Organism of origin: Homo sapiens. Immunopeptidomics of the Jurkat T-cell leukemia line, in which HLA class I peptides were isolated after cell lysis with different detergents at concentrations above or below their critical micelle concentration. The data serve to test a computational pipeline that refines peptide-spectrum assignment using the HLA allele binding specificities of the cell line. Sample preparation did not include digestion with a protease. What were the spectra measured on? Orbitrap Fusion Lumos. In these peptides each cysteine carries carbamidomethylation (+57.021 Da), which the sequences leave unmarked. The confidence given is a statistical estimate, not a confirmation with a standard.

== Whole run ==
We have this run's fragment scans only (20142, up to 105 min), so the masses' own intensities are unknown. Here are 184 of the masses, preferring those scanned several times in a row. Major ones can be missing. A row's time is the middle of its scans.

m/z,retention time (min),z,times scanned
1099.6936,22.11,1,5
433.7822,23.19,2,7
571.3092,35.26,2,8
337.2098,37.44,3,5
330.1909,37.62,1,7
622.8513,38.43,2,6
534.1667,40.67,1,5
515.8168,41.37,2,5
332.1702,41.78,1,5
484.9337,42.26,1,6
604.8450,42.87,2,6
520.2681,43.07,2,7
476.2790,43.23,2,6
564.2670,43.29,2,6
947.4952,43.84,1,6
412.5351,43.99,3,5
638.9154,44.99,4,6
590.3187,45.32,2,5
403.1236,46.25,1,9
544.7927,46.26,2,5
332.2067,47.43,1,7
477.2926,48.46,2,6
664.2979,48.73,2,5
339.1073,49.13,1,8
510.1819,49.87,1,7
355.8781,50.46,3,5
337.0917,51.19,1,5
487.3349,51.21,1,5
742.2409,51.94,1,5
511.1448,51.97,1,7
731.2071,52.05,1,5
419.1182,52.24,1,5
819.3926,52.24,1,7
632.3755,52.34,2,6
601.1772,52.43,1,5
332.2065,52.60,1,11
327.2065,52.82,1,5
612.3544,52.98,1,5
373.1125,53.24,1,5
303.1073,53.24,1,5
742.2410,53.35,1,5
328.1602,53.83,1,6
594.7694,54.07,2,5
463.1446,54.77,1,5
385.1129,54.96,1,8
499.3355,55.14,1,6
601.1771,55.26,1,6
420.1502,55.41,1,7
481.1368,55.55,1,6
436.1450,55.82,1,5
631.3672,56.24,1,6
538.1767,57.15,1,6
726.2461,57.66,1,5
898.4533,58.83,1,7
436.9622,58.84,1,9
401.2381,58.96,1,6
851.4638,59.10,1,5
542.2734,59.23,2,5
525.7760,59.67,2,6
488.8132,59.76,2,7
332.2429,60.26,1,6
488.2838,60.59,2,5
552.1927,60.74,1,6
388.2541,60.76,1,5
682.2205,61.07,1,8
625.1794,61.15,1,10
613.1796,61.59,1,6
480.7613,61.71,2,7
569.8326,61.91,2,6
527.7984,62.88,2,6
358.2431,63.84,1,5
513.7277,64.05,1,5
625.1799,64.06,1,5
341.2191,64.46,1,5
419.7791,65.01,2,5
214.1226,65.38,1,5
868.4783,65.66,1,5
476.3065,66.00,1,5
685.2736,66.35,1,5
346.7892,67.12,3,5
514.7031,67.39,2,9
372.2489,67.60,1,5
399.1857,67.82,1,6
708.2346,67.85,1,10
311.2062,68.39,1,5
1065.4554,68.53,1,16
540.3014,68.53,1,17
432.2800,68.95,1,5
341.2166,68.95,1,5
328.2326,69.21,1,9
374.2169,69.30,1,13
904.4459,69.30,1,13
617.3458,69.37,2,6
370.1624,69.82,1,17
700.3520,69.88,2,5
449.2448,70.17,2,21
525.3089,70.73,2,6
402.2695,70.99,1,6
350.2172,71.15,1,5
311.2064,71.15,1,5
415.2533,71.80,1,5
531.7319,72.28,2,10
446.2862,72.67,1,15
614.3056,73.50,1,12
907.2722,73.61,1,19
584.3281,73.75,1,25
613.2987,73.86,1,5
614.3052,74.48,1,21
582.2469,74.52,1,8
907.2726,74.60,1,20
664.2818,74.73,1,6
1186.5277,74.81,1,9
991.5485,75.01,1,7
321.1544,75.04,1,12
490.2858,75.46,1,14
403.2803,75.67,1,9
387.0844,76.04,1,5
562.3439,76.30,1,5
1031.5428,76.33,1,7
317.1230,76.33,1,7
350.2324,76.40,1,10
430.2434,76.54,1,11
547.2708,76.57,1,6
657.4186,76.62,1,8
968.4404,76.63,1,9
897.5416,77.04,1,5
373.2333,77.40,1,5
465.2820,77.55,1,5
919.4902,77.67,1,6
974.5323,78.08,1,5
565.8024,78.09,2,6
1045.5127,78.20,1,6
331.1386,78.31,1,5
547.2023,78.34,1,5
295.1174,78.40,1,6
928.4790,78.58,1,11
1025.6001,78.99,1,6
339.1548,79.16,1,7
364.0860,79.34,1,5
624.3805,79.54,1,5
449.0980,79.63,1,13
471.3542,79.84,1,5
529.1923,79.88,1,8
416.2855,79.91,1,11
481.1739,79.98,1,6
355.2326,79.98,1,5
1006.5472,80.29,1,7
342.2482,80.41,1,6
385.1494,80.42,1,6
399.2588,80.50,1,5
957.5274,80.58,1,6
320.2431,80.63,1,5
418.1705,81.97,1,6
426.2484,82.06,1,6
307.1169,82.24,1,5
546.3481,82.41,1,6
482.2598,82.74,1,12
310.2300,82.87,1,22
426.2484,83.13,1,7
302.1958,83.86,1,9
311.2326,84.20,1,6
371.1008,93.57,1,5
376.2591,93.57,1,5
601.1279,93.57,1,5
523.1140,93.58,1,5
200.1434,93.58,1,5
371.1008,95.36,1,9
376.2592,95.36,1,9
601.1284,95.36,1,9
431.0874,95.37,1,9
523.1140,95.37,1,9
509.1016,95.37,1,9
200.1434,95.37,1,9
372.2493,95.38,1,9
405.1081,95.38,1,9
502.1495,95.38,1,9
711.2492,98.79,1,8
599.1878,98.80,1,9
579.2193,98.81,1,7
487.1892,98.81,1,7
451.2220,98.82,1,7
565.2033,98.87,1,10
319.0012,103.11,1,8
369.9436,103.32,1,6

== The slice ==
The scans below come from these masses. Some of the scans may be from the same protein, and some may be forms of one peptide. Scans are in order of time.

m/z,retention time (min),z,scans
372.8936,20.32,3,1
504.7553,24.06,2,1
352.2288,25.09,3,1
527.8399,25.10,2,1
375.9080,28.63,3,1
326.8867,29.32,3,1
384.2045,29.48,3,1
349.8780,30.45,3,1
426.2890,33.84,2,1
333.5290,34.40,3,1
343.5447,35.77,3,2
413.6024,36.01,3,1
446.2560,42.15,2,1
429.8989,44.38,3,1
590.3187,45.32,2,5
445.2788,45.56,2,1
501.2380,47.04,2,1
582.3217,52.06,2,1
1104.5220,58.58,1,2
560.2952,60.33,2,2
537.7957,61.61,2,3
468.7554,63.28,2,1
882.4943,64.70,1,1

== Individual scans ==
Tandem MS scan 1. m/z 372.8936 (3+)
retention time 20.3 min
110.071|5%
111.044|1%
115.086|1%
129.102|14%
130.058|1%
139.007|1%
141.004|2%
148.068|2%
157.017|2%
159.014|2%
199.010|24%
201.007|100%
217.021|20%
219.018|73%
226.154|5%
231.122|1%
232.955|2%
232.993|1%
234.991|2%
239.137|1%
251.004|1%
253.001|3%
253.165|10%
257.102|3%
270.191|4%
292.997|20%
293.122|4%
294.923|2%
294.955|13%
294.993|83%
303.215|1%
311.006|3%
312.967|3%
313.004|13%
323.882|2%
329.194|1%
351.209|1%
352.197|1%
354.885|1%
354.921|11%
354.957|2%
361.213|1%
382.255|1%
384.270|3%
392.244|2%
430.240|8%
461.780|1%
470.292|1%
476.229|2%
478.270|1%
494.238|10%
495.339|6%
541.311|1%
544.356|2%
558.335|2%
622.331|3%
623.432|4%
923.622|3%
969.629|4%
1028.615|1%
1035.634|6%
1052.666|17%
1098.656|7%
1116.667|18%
Possible sequences:
- LRPKKTRAM(ox) (90%)
From: Large ribosomal subunit protein uL29 (RPL35, P42766)
Peak annotations:
  1116.667 precursor
  494.238 y4
  253.165 b2-NH3
  430.240 y4-CH4SO
  495.339 b4
  623.432 b5
  270.191 b2
  622.331 y5
  558.335 y5-CH4SO
  476.229 y4-H2O
  329.194 y3-CH4SO
  303.215 b5-H2O^2

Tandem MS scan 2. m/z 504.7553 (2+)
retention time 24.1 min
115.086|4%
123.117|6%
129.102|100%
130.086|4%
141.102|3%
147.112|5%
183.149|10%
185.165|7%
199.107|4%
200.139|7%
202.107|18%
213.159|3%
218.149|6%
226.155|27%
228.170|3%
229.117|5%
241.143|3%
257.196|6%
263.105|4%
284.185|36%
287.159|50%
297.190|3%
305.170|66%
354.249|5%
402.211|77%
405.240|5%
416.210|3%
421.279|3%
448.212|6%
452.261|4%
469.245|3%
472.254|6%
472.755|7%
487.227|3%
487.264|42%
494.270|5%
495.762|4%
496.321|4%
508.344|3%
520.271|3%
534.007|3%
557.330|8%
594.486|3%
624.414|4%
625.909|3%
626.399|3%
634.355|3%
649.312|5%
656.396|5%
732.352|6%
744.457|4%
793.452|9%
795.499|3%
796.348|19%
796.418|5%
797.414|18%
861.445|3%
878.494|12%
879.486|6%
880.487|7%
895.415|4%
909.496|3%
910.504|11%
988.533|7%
Possible sequences:
- IVM(ox)ETGNTK (90%)
From: Pleiotropic regulator 1 (PLRG1, O43660)
Peak annotations:
  129.102 y1-H2O
  796.348 y7
  472.755 precursor-CH4SO^2
  185.165 a2
  448.212 y8^2
  732.352 y7-CH4SO
  147.112 y1
  649.312 y6
  130.086 y1-NH3
  895.415 y8
  213.159 b2
  520.271 y5
  416.210 y8-CH4SO^2

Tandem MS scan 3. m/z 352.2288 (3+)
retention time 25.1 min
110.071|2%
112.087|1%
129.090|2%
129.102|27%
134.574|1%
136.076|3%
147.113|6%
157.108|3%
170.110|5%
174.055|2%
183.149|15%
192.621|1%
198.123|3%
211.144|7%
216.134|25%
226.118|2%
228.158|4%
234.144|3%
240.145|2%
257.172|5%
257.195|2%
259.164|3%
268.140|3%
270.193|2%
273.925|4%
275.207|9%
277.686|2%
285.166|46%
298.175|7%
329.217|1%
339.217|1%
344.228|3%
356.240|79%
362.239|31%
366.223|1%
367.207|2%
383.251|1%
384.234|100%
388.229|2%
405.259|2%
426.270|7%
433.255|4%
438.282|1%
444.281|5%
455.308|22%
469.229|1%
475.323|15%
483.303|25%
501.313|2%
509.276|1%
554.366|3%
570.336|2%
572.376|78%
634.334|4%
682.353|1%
Possible sequences:
- RQVVPISKK (99%)
From: Ribosomal RNA processing protein 36 homolog (RRP36, Q96EU6)
Peak annotations:
  384.234 b3
  356.240 a3
  572.376 y5
  285.166 b2
  362.239 y3
  129.102 y1-H2O
  483.303 b4
  216.134 internal SK
  455.308 a4
  183.149 internal PI-CO
  475.323 y4
  275.207 y2
  211.144 internal PI
  298.175 internal PIS
  426.270 internal PISK
  147.113 y1
  257.172 a2
  554.366 y5-H2O
  268.140 b2-NH3
  344.228 y3-H2O
  198.123 internal SK-H2O
  257.195 y2-H2O
  277.686 y5-H2O^2
  367.207 b3-NH3
  112.087 Imm-R-NH3
  329.217 internal ISK
  134.574 b2-NH3^2
  192.621 b3^2
  366.223 b3-H2O

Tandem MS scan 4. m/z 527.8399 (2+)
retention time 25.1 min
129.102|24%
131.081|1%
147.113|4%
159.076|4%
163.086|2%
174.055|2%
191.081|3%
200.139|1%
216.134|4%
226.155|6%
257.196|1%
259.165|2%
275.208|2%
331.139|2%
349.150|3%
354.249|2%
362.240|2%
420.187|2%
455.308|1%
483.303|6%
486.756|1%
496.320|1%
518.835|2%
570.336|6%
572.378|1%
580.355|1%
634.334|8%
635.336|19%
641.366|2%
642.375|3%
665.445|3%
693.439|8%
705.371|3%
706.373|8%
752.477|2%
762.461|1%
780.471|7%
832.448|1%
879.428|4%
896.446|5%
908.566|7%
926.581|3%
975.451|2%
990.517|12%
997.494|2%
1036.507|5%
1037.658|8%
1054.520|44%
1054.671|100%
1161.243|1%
Same neutral mass as scan 3, at another charge and at about the same time. Shared peaks include that scan's b4, y1, y2, y3 and y5.
Possible sequences:
- RQVVPISKK (90%)
From: Ribosomal RNA processing protein 36 homolog (RRP36, Q96EU6)
Peak annotations:
  1054.671 precursor
  129.102 y1-H2O
  693.439 b6
  780.471 b7
  908.566 b8
  483.303 b4
  147.113 y1
  665.445 a6
  518.835 precursor-H2O^2
  752.477 a7
  275.208 y2
  362.240 y3
  257.196 y2-H2O
  572.378 y5
  762.461 b7-H2O
  580.355 b5
  455.308 a4

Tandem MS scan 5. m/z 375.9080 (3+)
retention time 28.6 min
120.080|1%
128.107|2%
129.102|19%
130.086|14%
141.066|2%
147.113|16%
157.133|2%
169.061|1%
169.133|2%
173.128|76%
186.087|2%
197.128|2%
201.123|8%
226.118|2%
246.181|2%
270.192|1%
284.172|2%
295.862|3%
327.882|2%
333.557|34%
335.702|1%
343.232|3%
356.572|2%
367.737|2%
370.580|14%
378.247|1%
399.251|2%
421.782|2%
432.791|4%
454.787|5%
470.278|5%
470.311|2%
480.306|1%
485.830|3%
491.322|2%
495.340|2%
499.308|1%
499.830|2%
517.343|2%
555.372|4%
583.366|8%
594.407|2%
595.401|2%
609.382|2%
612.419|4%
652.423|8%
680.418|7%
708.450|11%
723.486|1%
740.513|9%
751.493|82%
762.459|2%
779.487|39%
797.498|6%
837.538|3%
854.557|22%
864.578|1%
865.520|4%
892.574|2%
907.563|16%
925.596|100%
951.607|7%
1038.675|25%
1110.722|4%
Possible sequences:
- SLANKRLPVK (99%)
From: U3 small nucleolar RNA-associated protein NOL7 (NOL7, Q9UMY1)
Peak annotations:
  925.596 y8
  173.128 a2
  1038.675 y9
  854.557 y7
  129.102 y1-H2O
  147.113 y1
  130.086 y1-NH3
  740.513 y6
  201.123 b2
  454.787 y8-NH3^2
  612.419 y5
  343.232 y3
  169.133 internal PV-CO
  495.340 internal KRLP
  246.181 y2
  186.087 internal AN
  197.128 internal PV
  723.486 y6-NH3
  270.192 internal RL
  335.702 b6^2

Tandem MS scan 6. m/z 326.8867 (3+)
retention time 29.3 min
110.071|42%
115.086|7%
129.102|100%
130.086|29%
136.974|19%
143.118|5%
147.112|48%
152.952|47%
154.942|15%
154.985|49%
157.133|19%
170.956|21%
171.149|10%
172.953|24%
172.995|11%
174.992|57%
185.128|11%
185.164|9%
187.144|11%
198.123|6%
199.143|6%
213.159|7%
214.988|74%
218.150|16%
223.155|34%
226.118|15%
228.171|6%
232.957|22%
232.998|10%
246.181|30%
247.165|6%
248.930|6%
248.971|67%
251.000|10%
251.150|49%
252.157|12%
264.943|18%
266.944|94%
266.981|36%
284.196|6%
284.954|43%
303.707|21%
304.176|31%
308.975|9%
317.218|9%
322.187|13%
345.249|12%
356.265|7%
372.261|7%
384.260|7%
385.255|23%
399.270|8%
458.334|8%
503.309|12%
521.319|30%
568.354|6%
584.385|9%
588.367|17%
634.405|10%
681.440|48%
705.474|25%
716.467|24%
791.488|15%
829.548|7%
Possible sequences:
- HLAKALVVK (99%)
From: Torsin-2A (TOR2A, Q5JU69)
Peak annotations:
  129.102 y1-H2O
  251.150 b2
  147.112 y1
  110.071 Imm-H
  223.155 a2
  304.176 b3-H2O
  246.181 y2
  521.319 b5
  130.086 y1-NH3
  322.187 b3
  345.249 y3
  252.157 b5-H2O^2
  503.309 b5-H2O
  634.405 b6
  458.334 y4
  384.260 internal LAKA
  228.171 y2-H2O
  284.196 internal ALV

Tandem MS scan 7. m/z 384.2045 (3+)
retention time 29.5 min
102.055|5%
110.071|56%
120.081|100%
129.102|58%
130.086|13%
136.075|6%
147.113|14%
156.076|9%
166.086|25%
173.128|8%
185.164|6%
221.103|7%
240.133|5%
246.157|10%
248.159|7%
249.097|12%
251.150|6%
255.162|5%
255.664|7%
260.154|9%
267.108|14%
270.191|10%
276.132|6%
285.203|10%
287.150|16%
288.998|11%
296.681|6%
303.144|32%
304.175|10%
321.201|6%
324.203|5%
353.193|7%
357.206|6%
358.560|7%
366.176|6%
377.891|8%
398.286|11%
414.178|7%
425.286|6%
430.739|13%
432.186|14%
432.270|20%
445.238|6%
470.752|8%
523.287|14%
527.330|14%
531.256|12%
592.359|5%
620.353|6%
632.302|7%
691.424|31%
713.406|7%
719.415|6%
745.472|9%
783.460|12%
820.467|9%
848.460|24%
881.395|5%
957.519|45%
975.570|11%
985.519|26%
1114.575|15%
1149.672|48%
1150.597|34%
Possible sequences:
- FRKSTVEHF (99%)
From: Protein Jade-3 (JADE3, Q92613)
Peak annotations:
  120.081 Imm-F
  110.071 Imm-H
  957.519 a8
  1150.597 precursor
  303.144 y2
  691.424 a6
  985.519 b8
  166.086 y1
  848.460 b7
  432.270 b3
  287.150 b2-NH3
  432.186 y3
  531.256 y4
  304.175 b2
  820.467 a7
  260.154 b4^2
  632.302 y5
  414.178 y3-H2O
  620.353 b5
  251.150 b4-H2O^2
  366.176 internal VEH
  719.415 b6
  102.055 Imm-E
  592.359 a5

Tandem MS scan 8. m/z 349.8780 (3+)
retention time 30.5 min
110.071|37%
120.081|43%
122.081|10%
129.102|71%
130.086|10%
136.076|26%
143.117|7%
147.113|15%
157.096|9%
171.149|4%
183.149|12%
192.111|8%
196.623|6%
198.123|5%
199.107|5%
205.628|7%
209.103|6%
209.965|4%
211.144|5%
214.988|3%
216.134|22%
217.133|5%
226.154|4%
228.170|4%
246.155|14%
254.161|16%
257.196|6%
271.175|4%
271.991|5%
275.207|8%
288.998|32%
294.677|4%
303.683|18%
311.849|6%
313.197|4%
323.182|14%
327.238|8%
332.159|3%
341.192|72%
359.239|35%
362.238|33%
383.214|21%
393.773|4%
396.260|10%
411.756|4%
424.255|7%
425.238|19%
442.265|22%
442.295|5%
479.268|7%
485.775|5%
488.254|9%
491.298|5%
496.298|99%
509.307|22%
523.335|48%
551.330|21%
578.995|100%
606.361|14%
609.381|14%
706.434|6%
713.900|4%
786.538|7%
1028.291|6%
Possible sequences:
- KVVDPFSKK (99%)
From: Small ribosomal subunit protein eS1 (RPS3A, P61247)
Peak annotations:
  129.102 y1-H2O
  120.081 Imm-F
  362.238 y3
  509.307 y4
  442.265 b4
  425.238 b4-NH3
  303.683 y5^2
  147.113 y1
  246.155 y4-H2O^2
  606.361 y5
  130.086 y1-NH3
  275.207 y2
  327.238 b3
  424.255 b4-H2O
  257.196 y2-H2O
  211.144 b2-NH3
  491.298 y4-H2O
  294.677 y5-H2O^2
  228.170 b2
  332.159 internal PFS

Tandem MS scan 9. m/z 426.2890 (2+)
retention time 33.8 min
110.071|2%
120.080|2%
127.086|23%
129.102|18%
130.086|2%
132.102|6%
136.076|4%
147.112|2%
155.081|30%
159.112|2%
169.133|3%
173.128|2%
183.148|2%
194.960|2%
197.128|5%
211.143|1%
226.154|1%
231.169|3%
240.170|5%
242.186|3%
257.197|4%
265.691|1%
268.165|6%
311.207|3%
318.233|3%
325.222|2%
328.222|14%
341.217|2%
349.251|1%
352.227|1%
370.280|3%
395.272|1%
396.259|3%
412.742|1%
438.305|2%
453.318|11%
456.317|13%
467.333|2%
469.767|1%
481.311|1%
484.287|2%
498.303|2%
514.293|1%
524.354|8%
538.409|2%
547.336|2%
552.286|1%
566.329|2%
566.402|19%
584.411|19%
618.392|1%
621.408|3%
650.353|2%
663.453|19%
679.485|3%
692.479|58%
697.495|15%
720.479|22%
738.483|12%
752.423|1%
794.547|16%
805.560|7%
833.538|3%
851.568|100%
Possible sequences:
- GPIKKPVL (99%)
From: Protein PRRC2C (PRRC2C, Q9Y520) (or a close relative)
Peak annotations:
  851.568 precursor
  692.479 a7
  155.081 b2
  127.086 a2
  720.479 b7
  663.453 internal PIKKPV
  584.411 y5
  794.547 y7
  697.495 y6
  328.222 y3
  456.317 y4
  453.318 internal KKPV
  524.354 b5
  268.165 b3
  132.102 y1
  240.170 a3
  621.408 b6
  311.207 b6^2
  370.280 internal IKK
  396.259 b4
  231.169 y2
  467.333 internal PIKK
  325.222 internal KPV
  438.305 y4-H2O
  352.227 b7-NH3^2
  349.251 y6^2

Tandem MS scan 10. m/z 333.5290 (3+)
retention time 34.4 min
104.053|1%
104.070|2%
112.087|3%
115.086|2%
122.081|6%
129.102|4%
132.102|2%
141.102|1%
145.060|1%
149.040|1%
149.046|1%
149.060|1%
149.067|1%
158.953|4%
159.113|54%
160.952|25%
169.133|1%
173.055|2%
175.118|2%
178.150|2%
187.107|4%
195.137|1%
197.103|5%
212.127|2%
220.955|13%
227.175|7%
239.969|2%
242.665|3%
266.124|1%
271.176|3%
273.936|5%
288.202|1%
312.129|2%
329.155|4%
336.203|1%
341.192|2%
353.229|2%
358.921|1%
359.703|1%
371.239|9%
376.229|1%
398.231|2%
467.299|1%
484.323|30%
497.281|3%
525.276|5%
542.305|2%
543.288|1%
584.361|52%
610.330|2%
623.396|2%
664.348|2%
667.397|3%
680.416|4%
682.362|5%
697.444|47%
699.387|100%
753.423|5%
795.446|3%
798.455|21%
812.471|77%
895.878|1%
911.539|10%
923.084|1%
Possible sequences:
- SVDGRPVRL (99%)
From: Rho-related GTP-binding protein RhoU (RHOU, Q7L0Q8)
Peak annotations:
  812.471 y7
  159.113 a2
  697.444 y6
  484.323 y4
  911.539 y8
  329.155 internal DGR
  680.416 y6-NH3
  187.107 b2
  271.176 y2-NH3
  112.087 Imm-R-NH3
  242.665 y4^2
  795.446 y7-NH3
  623.396 y5-NH3
  173.055 internal DG
  353.229 internal RPV
  132.102 y1
  145.060 internal DG-CO
  467.299 y4-NH3
  288.202 y2

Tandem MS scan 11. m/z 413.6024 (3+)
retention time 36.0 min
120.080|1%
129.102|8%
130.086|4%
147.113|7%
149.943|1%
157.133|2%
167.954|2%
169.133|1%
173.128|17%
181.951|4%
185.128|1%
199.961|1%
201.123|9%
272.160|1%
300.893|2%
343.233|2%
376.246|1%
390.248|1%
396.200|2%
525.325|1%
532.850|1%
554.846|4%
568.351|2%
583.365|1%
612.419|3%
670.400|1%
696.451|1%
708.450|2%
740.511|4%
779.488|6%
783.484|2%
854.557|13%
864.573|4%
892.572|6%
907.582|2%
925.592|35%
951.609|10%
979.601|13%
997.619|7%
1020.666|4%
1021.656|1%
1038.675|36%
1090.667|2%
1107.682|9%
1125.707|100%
Against scan 5, the neutral mass is about 113.08 Da heavier. Recurring here: that scan's y1, y3, y5, y6, y7, y8 and y9.
Possible sequences:
- LSLANKRLPVK (99%)
From: U3 small nucleolar RNA-associated protein NOL7 (NOL7, Q9UMY1)
Peak annotations:
  1125.707 y10
  1038.675 y9
  925.592 y8
  173.128 a2
  854.557 y7
  201.123 b2
  129.102 y1-H2O
  147.113 y1
  130.086 y1-NH3
  740.511 y6
  554.846 y10-NH3^2
  612.419 y5
  343.233 y3
  157.133 internal LA-CO
  783.484 b7
  272.160 internal SLA
  185.128 internal LA
  1021.656 y9-NH3

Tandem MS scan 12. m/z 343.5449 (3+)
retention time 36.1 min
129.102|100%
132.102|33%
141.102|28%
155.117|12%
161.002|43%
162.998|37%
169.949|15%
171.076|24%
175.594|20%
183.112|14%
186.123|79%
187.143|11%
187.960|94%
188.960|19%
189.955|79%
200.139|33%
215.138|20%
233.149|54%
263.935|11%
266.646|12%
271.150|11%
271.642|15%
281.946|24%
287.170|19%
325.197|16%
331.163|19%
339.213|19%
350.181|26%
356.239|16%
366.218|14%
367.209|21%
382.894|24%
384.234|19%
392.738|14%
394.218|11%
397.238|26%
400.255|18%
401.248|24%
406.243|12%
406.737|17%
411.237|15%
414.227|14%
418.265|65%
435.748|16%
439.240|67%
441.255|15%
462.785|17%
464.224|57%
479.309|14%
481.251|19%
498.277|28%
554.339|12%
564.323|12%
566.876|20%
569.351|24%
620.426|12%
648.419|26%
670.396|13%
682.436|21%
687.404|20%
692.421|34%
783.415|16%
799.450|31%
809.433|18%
Possible sequences:
- NIRNIGKTL (99%)
From: Small ribosomal subunit protein eS1 (RPS3A, P61247)
Peak annotations:
  418.265 y4
  233.149 y2
  132.102 y1
  200.139 a2
  498.277 b4
  401.248 y7^2
  367.209 b3-NH3
  215.138 y2-H2O
  384.234 b3
  481.251 b4-NH3
  287.170 internal GKT
  400.255 y4-H2O
  356.239 a3
  441.255 internal RNIG
  392.738 y7-NH3^2

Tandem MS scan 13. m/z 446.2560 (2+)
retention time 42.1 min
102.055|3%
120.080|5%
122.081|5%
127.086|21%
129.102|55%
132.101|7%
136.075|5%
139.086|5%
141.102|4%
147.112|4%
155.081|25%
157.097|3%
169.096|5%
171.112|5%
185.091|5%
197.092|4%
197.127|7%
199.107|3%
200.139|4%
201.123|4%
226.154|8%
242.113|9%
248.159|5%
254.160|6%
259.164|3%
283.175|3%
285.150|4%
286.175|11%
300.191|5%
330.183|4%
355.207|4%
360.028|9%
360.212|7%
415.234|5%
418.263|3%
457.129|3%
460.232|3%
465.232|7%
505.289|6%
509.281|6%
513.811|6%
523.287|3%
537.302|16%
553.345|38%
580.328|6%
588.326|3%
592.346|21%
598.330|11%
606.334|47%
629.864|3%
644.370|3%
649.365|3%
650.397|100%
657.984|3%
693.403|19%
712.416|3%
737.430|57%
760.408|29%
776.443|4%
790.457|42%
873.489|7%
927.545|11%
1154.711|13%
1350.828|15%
Possible sequences:
- TPRPPGPGL (98%)
From: Histone-lysine N-methyltransferase 2C (KMT2C, Q8NEZ4)
Peak annotations:
  606.334 b6
  790.457 y8
  760.408 b8
  693.403 y7
  537.302 y6
  286.175 y3
  132.101 y1
  505.289 internal PRPPG
  171.112 a2
  355.207 b3
  588.326 b6-H2O
  199.107 b2

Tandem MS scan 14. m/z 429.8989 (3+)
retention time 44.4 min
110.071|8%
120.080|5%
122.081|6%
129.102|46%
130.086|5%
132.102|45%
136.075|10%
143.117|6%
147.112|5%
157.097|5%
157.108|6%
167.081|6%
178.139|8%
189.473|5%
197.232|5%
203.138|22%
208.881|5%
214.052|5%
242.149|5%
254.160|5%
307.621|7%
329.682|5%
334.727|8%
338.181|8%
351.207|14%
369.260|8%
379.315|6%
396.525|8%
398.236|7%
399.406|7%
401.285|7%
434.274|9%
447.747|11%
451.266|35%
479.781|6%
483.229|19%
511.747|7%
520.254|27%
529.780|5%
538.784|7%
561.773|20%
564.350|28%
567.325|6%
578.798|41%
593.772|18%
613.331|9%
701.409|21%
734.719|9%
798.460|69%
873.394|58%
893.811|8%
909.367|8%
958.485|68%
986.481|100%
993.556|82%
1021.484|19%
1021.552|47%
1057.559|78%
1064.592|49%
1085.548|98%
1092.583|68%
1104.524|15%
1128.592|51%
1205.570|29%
Possible sequences:
- RPNDSRM(ox)LVAL (99%)
From: Cell division cycle protein 23 homolog (CDC23, Q9UJX2)
Peak annotations:
  986.481 b8
  1085.548 b9
  1057.559 a9
  1092.583 b10-CH4SO
  958.485 a8
  873.394 b7
  1021.552 b9-CH4SO
  132.102 y1
  578.798 b10^2
  203.138 y2
  483.229 b4
  351.207 y6-NH3^2
  254.160 b2

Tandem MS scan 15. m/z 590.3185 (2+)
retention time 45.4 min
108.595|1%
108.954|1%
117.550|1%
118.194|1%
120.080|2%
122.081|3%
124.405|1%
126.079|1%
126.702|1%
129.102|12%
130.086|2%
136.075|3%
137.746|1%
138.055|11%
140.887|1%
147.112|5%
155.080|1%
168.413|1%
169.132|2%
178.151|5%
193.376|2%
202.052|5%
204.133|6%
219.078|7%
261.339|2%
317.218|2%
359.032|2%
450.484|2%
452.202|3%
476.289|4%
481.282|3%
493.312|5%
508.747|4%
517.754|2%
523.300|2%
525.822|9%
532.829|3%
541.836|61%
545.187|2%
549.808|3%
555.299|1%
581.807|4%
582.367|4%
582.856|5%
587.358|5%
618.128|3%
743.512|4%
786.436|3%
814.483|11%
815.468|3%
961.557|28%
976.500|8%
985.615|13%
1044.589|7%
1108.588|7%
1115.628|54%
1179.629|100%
Possible sequences:
- AM(ox)FNIRNIGK (99%)
From: Small ribosomal subunit protein eS1 (RPS3A, P61247)
Peak annotations:
  1179.629 precursor
  961.557 y8
  129.102 y1-H2O
  814.483 y7
  976.500 b8
  1044.589 y9-CH4SO
  219.078 b2
  1108.588 y9
  204.133 y2
  587.358 y5
  147.112 y1
  581.807 precursor-NH3^2
  508.747 b9-NH3^2
  481.282 y8^2
  120.080 Imm-F
  130.086 y1-NH3
  317.218 y3
  155.080 b2-CH4SO

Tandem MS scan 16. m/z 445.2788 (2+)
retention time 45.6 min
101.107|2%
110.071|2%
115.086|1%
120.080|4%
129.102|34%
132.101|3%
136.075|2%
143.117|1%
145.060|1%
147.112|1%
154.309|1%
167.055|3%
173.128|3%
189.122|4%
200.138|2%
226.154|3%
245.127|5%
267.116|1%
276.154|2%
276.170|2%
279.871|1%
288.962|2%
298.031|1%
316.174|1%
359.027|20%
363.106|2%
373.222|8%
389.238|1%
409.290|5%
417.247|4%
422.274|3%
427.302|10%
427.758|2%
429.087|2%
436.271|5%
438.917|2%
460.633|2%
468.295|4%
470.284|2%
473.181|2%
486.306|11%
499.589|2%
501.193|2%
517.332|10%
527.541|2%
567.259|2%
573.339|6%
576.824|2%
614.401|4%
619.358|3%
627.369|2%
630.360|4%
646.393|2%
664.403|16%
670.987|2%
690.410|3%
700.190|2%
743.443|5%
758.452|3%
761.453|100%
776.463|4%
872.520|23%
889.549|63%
Possible sequences:
- KPFKLSGL (98%)
From: MARCKS-related protein (MARCKSL1, P49006)
Peak annotations:
  761.453 y7
  889.549 precursor
  664.403 y6
  486.306 internal PFKL
  517.332 y5
  373.222 b3
  573.339 internal PFKLS
  436.271 precursor-H2O^2
  245.127 internal PF
  743.443 y7-H2O
  120.080 Imm-F
  189.122 y2
  614.401 b5
  630.360 internal PFKLSG
  132.101 y1
  226.154 b2
  758.452 b7
  276.170 internal FK
  101.107 a1
  646.393 y6-H2O
  276.154 y3
  145.060 internal SG
  389.238 y4

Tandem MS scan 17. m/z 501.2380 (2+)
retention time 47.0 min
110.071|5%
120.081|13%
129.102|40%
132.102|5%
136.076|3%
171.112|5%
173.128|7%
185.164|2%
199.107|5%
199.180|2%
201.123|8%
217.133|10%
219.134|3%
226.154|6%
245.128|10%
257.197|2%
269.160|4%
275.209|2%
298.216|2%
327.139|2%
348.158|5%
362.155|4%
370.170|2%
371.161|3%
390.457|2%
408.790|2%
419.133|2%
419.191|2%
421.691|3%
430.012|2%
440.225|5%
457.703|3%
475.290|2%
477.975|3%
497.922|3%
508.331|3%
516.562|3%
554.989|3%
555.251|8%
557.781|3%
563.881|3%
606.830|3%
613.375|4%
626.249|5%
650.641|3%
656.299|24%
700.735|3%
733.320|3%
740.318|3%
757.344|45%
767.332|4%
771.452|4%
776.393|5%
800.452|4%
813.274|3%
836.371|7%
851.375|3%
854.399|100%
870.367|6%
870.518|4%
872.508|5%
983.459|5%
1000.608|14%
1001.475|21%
Possible sequences:
- FPTTDGNHL (99%)
From: Inositol polyphosphate-4-phosphatase type I A (INPP4A, Q96PE3)
Peak annotations:
  854.399 y8
  757.344 y7
  656.299 y6
  120.081 Imm-F
  217.133 a2
  245.128 b2
  555.251 y5
  870.367 b8
  199.107 internal PT
  171.112 internal PT-CO
  110.071 Imm-H
  440.225 y4
  132.102 y1
  269.160 y2
  740.318 y7-NH3
  733.320 b7
  419.191 y8-NH3^2
  370.170 y7-H2O^2

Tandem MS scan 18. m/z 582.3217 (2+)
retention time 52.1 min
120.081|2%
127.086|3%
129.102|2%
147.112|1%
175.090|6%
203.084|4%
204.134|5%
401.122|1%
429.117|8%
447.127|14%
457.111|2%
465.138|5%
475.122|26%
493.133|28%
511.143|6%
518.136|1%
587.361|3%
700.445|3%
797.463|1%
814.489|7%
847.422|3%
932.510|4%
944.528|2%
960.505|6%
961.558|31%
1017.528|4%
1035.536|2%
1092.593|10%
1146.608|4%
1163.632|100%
Compared with scan 15, this peptide measures about 15.99 Da lighter. Recurring here: scan 15's y1, y2, y5, y7 and y8. Moved by the same mass: scan 15's b2 to 203.084, b8 to 960.505, y9 to 1092.593.
Possible sequences:
- AMFNIRNIGK (99%)
From: Small ribosomal subunit protein eS1 (RPS3A, P61247)
Peak annotations:
  1163.632 precursor
  961.558 y8
  1092.593 y9
  814.489 y7
  960.505 b8
  175.090 a2
  204.134 y2
  1017.528 b9
  932.510 a8
  203.084 b2
  847.422 b7
  587.361 y5
  700.445 y6
  944.528 y8-NH3
  120.081 Imm-F
  129.102 y1-H2O
  147.112 y1
  797.463 y7-NH3

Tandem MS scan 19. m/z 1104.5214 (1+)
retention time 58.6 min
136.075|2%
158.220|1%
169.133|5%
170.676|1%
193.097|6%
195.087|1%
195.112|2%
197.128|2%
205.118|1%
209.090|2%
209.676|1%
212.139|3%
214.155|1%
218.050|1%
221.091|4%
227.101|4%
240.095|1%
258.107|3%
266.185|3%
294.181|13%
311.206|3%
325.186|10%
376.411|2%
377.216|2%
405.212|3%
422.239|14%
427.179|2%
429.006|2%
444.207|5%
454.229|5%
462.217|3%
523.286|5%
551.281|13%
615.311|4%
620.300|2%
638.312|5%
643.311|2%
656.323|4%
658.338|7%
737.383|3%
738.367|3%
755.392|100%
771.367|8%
Possible sequences:
- GYEPPVQESV (99%)
From: Small ribosomal subunit protein eS1 (RPS3A, P61247)
Peak annotations:
  755.392 y7
  422.239 internal PPVQ
  294.181 internal PPV
  551.281 internal PPVQE
  325.186 internal PVQ
  771.367 b7
  658.338 y6
  193.097 a2
  444.207 y4-H2O
  638.312 internal PPVQES
  454.229 internal PVQE
  169.133 internal PV-CO
  227.101 internal EP
  221.091 b2
  615.311 a6
  737.383 y7-H2O
  258.107 internal QE
  738.367 y7-NH3
  462.217 y4
  643.311 b6
  136.075 Imm-Y
  209.090 internal EP-H2O
  195.112 internal PP
  197.128 internal PV
  240.095 internal QE-H2O
  205.118 y2

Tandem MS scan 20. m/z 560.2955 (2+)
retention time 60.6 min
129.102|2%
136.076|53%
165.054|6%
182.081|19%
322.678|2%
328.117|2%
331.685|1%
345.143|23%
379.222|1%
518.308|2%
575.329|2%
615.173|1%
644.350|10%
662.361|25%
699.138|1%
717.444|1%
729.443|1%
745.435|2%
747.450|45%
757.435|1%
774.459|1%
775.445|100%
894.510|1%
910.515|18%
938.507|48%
Possible sequences:
- RVYVGSIYY (99%)
From: Poly(U)-binding-splicing factor PUF60 (PUF60, Q9UHX1)
Peak annotations:
  775.445 b7
  136.076 Imm-Y
  938.507 b8
  747.450 a7
  662.361 b6
  345.143 y2
  182.081 y1
  910.515 a8
  644.350 b6-H2O
  575.329 b5
  322.678 b6-H2O^2
  518.308 b4
  379.222 b7-H2O^2
  331.685 b6^2
  757.435 b7-H2O

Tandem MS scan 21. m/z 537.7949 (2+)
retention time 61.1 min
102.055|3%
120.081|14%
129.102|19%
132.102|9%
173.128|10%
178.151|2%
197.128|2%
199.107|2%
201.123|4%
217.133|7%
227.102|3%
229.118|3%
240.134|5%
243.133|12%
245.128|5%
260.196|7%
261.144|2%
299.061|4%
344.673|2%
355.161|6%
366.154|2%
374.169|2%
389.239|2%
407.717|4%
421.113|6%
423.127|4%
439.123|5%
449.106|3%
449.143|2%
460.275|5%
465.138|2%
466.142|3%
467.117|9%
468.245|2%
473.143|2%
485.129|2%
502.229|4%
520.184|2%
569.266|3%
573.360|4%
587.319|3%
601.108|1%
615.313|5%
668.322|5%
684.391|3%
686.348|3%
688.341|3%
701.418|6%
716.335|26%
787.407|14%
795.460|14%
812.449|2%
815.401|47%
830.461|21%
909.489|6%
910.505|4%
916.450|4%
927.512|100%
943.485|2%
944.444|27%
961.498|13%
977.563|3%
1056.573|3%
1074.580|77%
Possible sequences:
- FPEQIAEKL (99%)
From: Leucine-rich repeat-containing protein 42 (LRRC42, Q9Y546)
Peak annotations:
  927.512 y8
  1074.580 precursor
  830.461 y7
  120.081 Imm-F
  132.102 y1
  260.196 y2
  217.133 a2
  701.418 y6
  355.161 internal PEQ
  668.322 internal PEQIAE
  615.313 b5
  460.275 y4
  245.128 b2
  573.360 y5
  502.229 b4
  102.055 Imm-E
  227.102 internal PE
  587.319 a5
  686.348 b6
  684.391 y6-NH3
  389.239 y3
  468.245 internal PEQI
  943.485 b8
  812.449 y7-H2O
  199.107 internal PE-CO
  374.169 b3
Probable co-eluting peptide: RPEEGFVEL (2+, m/z 538.28): y2 261.144, b5 569.266, b6 716.335, b7 815.401, b8 944.444

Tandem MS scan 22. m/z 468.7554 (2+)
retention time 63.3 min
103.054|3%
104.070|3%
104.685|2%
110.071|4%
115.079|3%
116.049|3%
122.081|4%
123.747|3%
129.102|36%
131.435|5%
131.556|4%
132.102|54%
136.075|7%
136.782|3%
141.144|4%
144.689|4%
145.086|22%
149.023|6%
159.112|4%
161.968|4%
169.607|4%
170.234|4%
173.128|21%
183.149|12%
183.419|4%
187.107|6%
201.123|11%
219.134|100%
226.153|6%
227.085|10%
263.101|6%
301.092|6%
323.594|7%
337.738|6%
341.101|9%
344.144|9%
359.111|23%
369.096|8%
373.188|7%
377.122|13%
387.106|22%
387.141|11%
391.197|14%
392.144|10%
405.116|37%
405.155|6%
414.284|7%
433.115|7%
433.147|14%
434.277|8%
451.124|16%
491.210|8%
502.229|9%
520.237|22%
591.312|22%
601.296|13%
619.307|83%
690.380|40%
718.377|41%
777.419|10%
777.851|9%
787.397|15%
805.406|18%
Possible sequences:
- KFDEVVSL (90%)
From: GPI ethanolamine phosphate transferase 1 (PIGN, O95427)
Peak annotations:
  219.134 y2
  619.307 b5
  132.102 y1
  718.377 b6
  690.380 a6
  591.312 a5
  520.237 b4
  805.406 b7
  787.397 b7-H2O
  391.197 b3
  601.296 b5-H2O
  201.123 y2-H2O
  392.144 internal FDE
  344.144 internal DEV
  502.229 b4-H2O
  491.210 internal FDEV
  373.188 b3-H2O
  187.107 internal VS
  263.101 internal FD
  159.112 internal VS-CO

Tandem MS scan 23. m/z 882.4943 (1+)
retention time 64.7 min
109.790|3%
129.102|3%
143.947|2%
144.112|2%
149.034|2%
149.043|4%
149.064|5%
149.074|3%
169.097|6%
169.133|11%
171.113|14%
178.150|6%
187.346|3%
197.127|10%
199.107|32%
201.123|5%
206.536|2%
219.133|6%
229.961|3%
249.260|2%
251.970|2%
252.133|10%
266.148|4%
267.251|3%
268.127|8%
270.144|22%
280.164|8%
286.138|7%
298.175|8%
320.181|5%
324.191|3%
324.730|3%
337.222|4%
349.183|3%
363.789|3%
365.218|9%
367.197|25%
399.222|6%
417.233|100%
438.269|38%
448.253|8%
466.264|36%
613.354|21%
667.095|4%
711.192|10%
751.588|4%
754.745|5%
Possible sequences:
- TPAPVPTSL (99%)
From: Splicing factor, arginine/serine-rich 19 (SCAF1, Q9H7N4)
Peak annotations:
  417.233 y4
  438.269 a5
  466.264 b5
  199.107 b2
  367.197 b4
  270.144 b3
  613.354 y6
  171.113 a2
  169.133 internal PV-CO
  197.127 internal PV
  365.218 internal PAPV
  268.127 internal PTS-H2O
  298.175 internal VPT
  448.253 b5-H2O
  280.164 internal VPT-H2O
  286.138 internal PTS
  169.097 internal PA
  399.222 y4-H2O
  219.133 y2
  320.181 y3
  201.123 y2-H2O
  266.148 internal PAP
  349.183 b4-H2O

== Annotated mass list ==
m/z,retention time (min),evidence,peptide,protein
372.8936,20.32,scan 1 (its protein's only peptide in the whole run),LRPKKTRAM(ox),RPL35 (rests on one peptide)
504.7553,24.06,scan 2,IVM(ox)ETGNTK,PLRG1
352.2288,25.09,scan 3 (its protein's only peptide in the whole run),RQVVPISKK,RRP36 (rests on one peptide)
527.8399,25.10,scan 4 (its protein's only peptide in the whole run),RQVVPISKK,RRP36 (rests on one peptide)
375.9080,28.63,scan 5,SLANKRLPVK,NOL7
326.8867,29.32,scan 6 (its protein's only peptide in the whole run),HLAKALVVK,TOR2A (rests on one peptide)
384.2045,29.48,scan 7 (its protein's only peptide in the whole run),FRKSTVEHF,JADE3 (rests on one peptide)
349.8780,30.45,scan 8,KVVDPFSKK,RPS3A
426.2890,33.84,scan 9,GPIKKPVL,PRRC2C (or a close relative)
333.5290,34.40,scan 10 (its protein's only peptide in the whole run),SVDGRPVRL,RHOU (rests on one peptide)
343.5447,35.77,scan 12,NIRNIGKTL,RPS3A
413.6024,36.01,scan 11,LSLANKRLPVK,NOL7
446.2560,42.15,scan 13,TPRPPGPGL,KMT2C
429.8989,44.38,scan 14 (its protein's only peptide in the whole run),RPNDSRM(ox)LVAL,CDC23 (rests on one peptide)
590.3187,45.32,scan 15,AM(ox)FNIRNIGK,RPS3A
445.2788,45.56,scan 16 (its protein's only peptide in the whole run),KPFKLSGL,MARCKSL1 (rests on one peptide)
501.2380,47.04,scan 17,FPTTDGNHL,INPP4A
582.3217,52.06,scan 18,AMFNIRNIGK,RPS3A
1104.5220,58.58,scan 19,GYEPPVQESV,RPS3A
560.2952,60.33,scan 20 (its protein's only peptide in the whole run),RVYVGSIYY,PUF60 (rests on one peptide)
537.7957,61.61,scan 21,FPEQIAEKL,LRRC42
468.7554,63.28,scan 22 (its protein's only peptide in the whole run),KFDEVVSL,PIGN (rests on one peptide)
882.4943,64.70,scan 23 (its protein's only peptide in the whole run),TPAPVPTSL,SCAF1 (rests on one peptide)

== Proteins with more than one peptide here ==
- Scans 5 and 11: 2 peptides of U3 small nucleolar RNA-associated protein NOL7 (NOL7, Q9UMY1). These scans cover residues 212-222 of its 257 residues.
- Scans 8, 12, 15, 18 and 19: 4 peptides of Small ribosomal subunit protein eS1 (RPS3A, P61247). These scans cover residues 20-28, 37-48 and 255-264 of its 264 residues.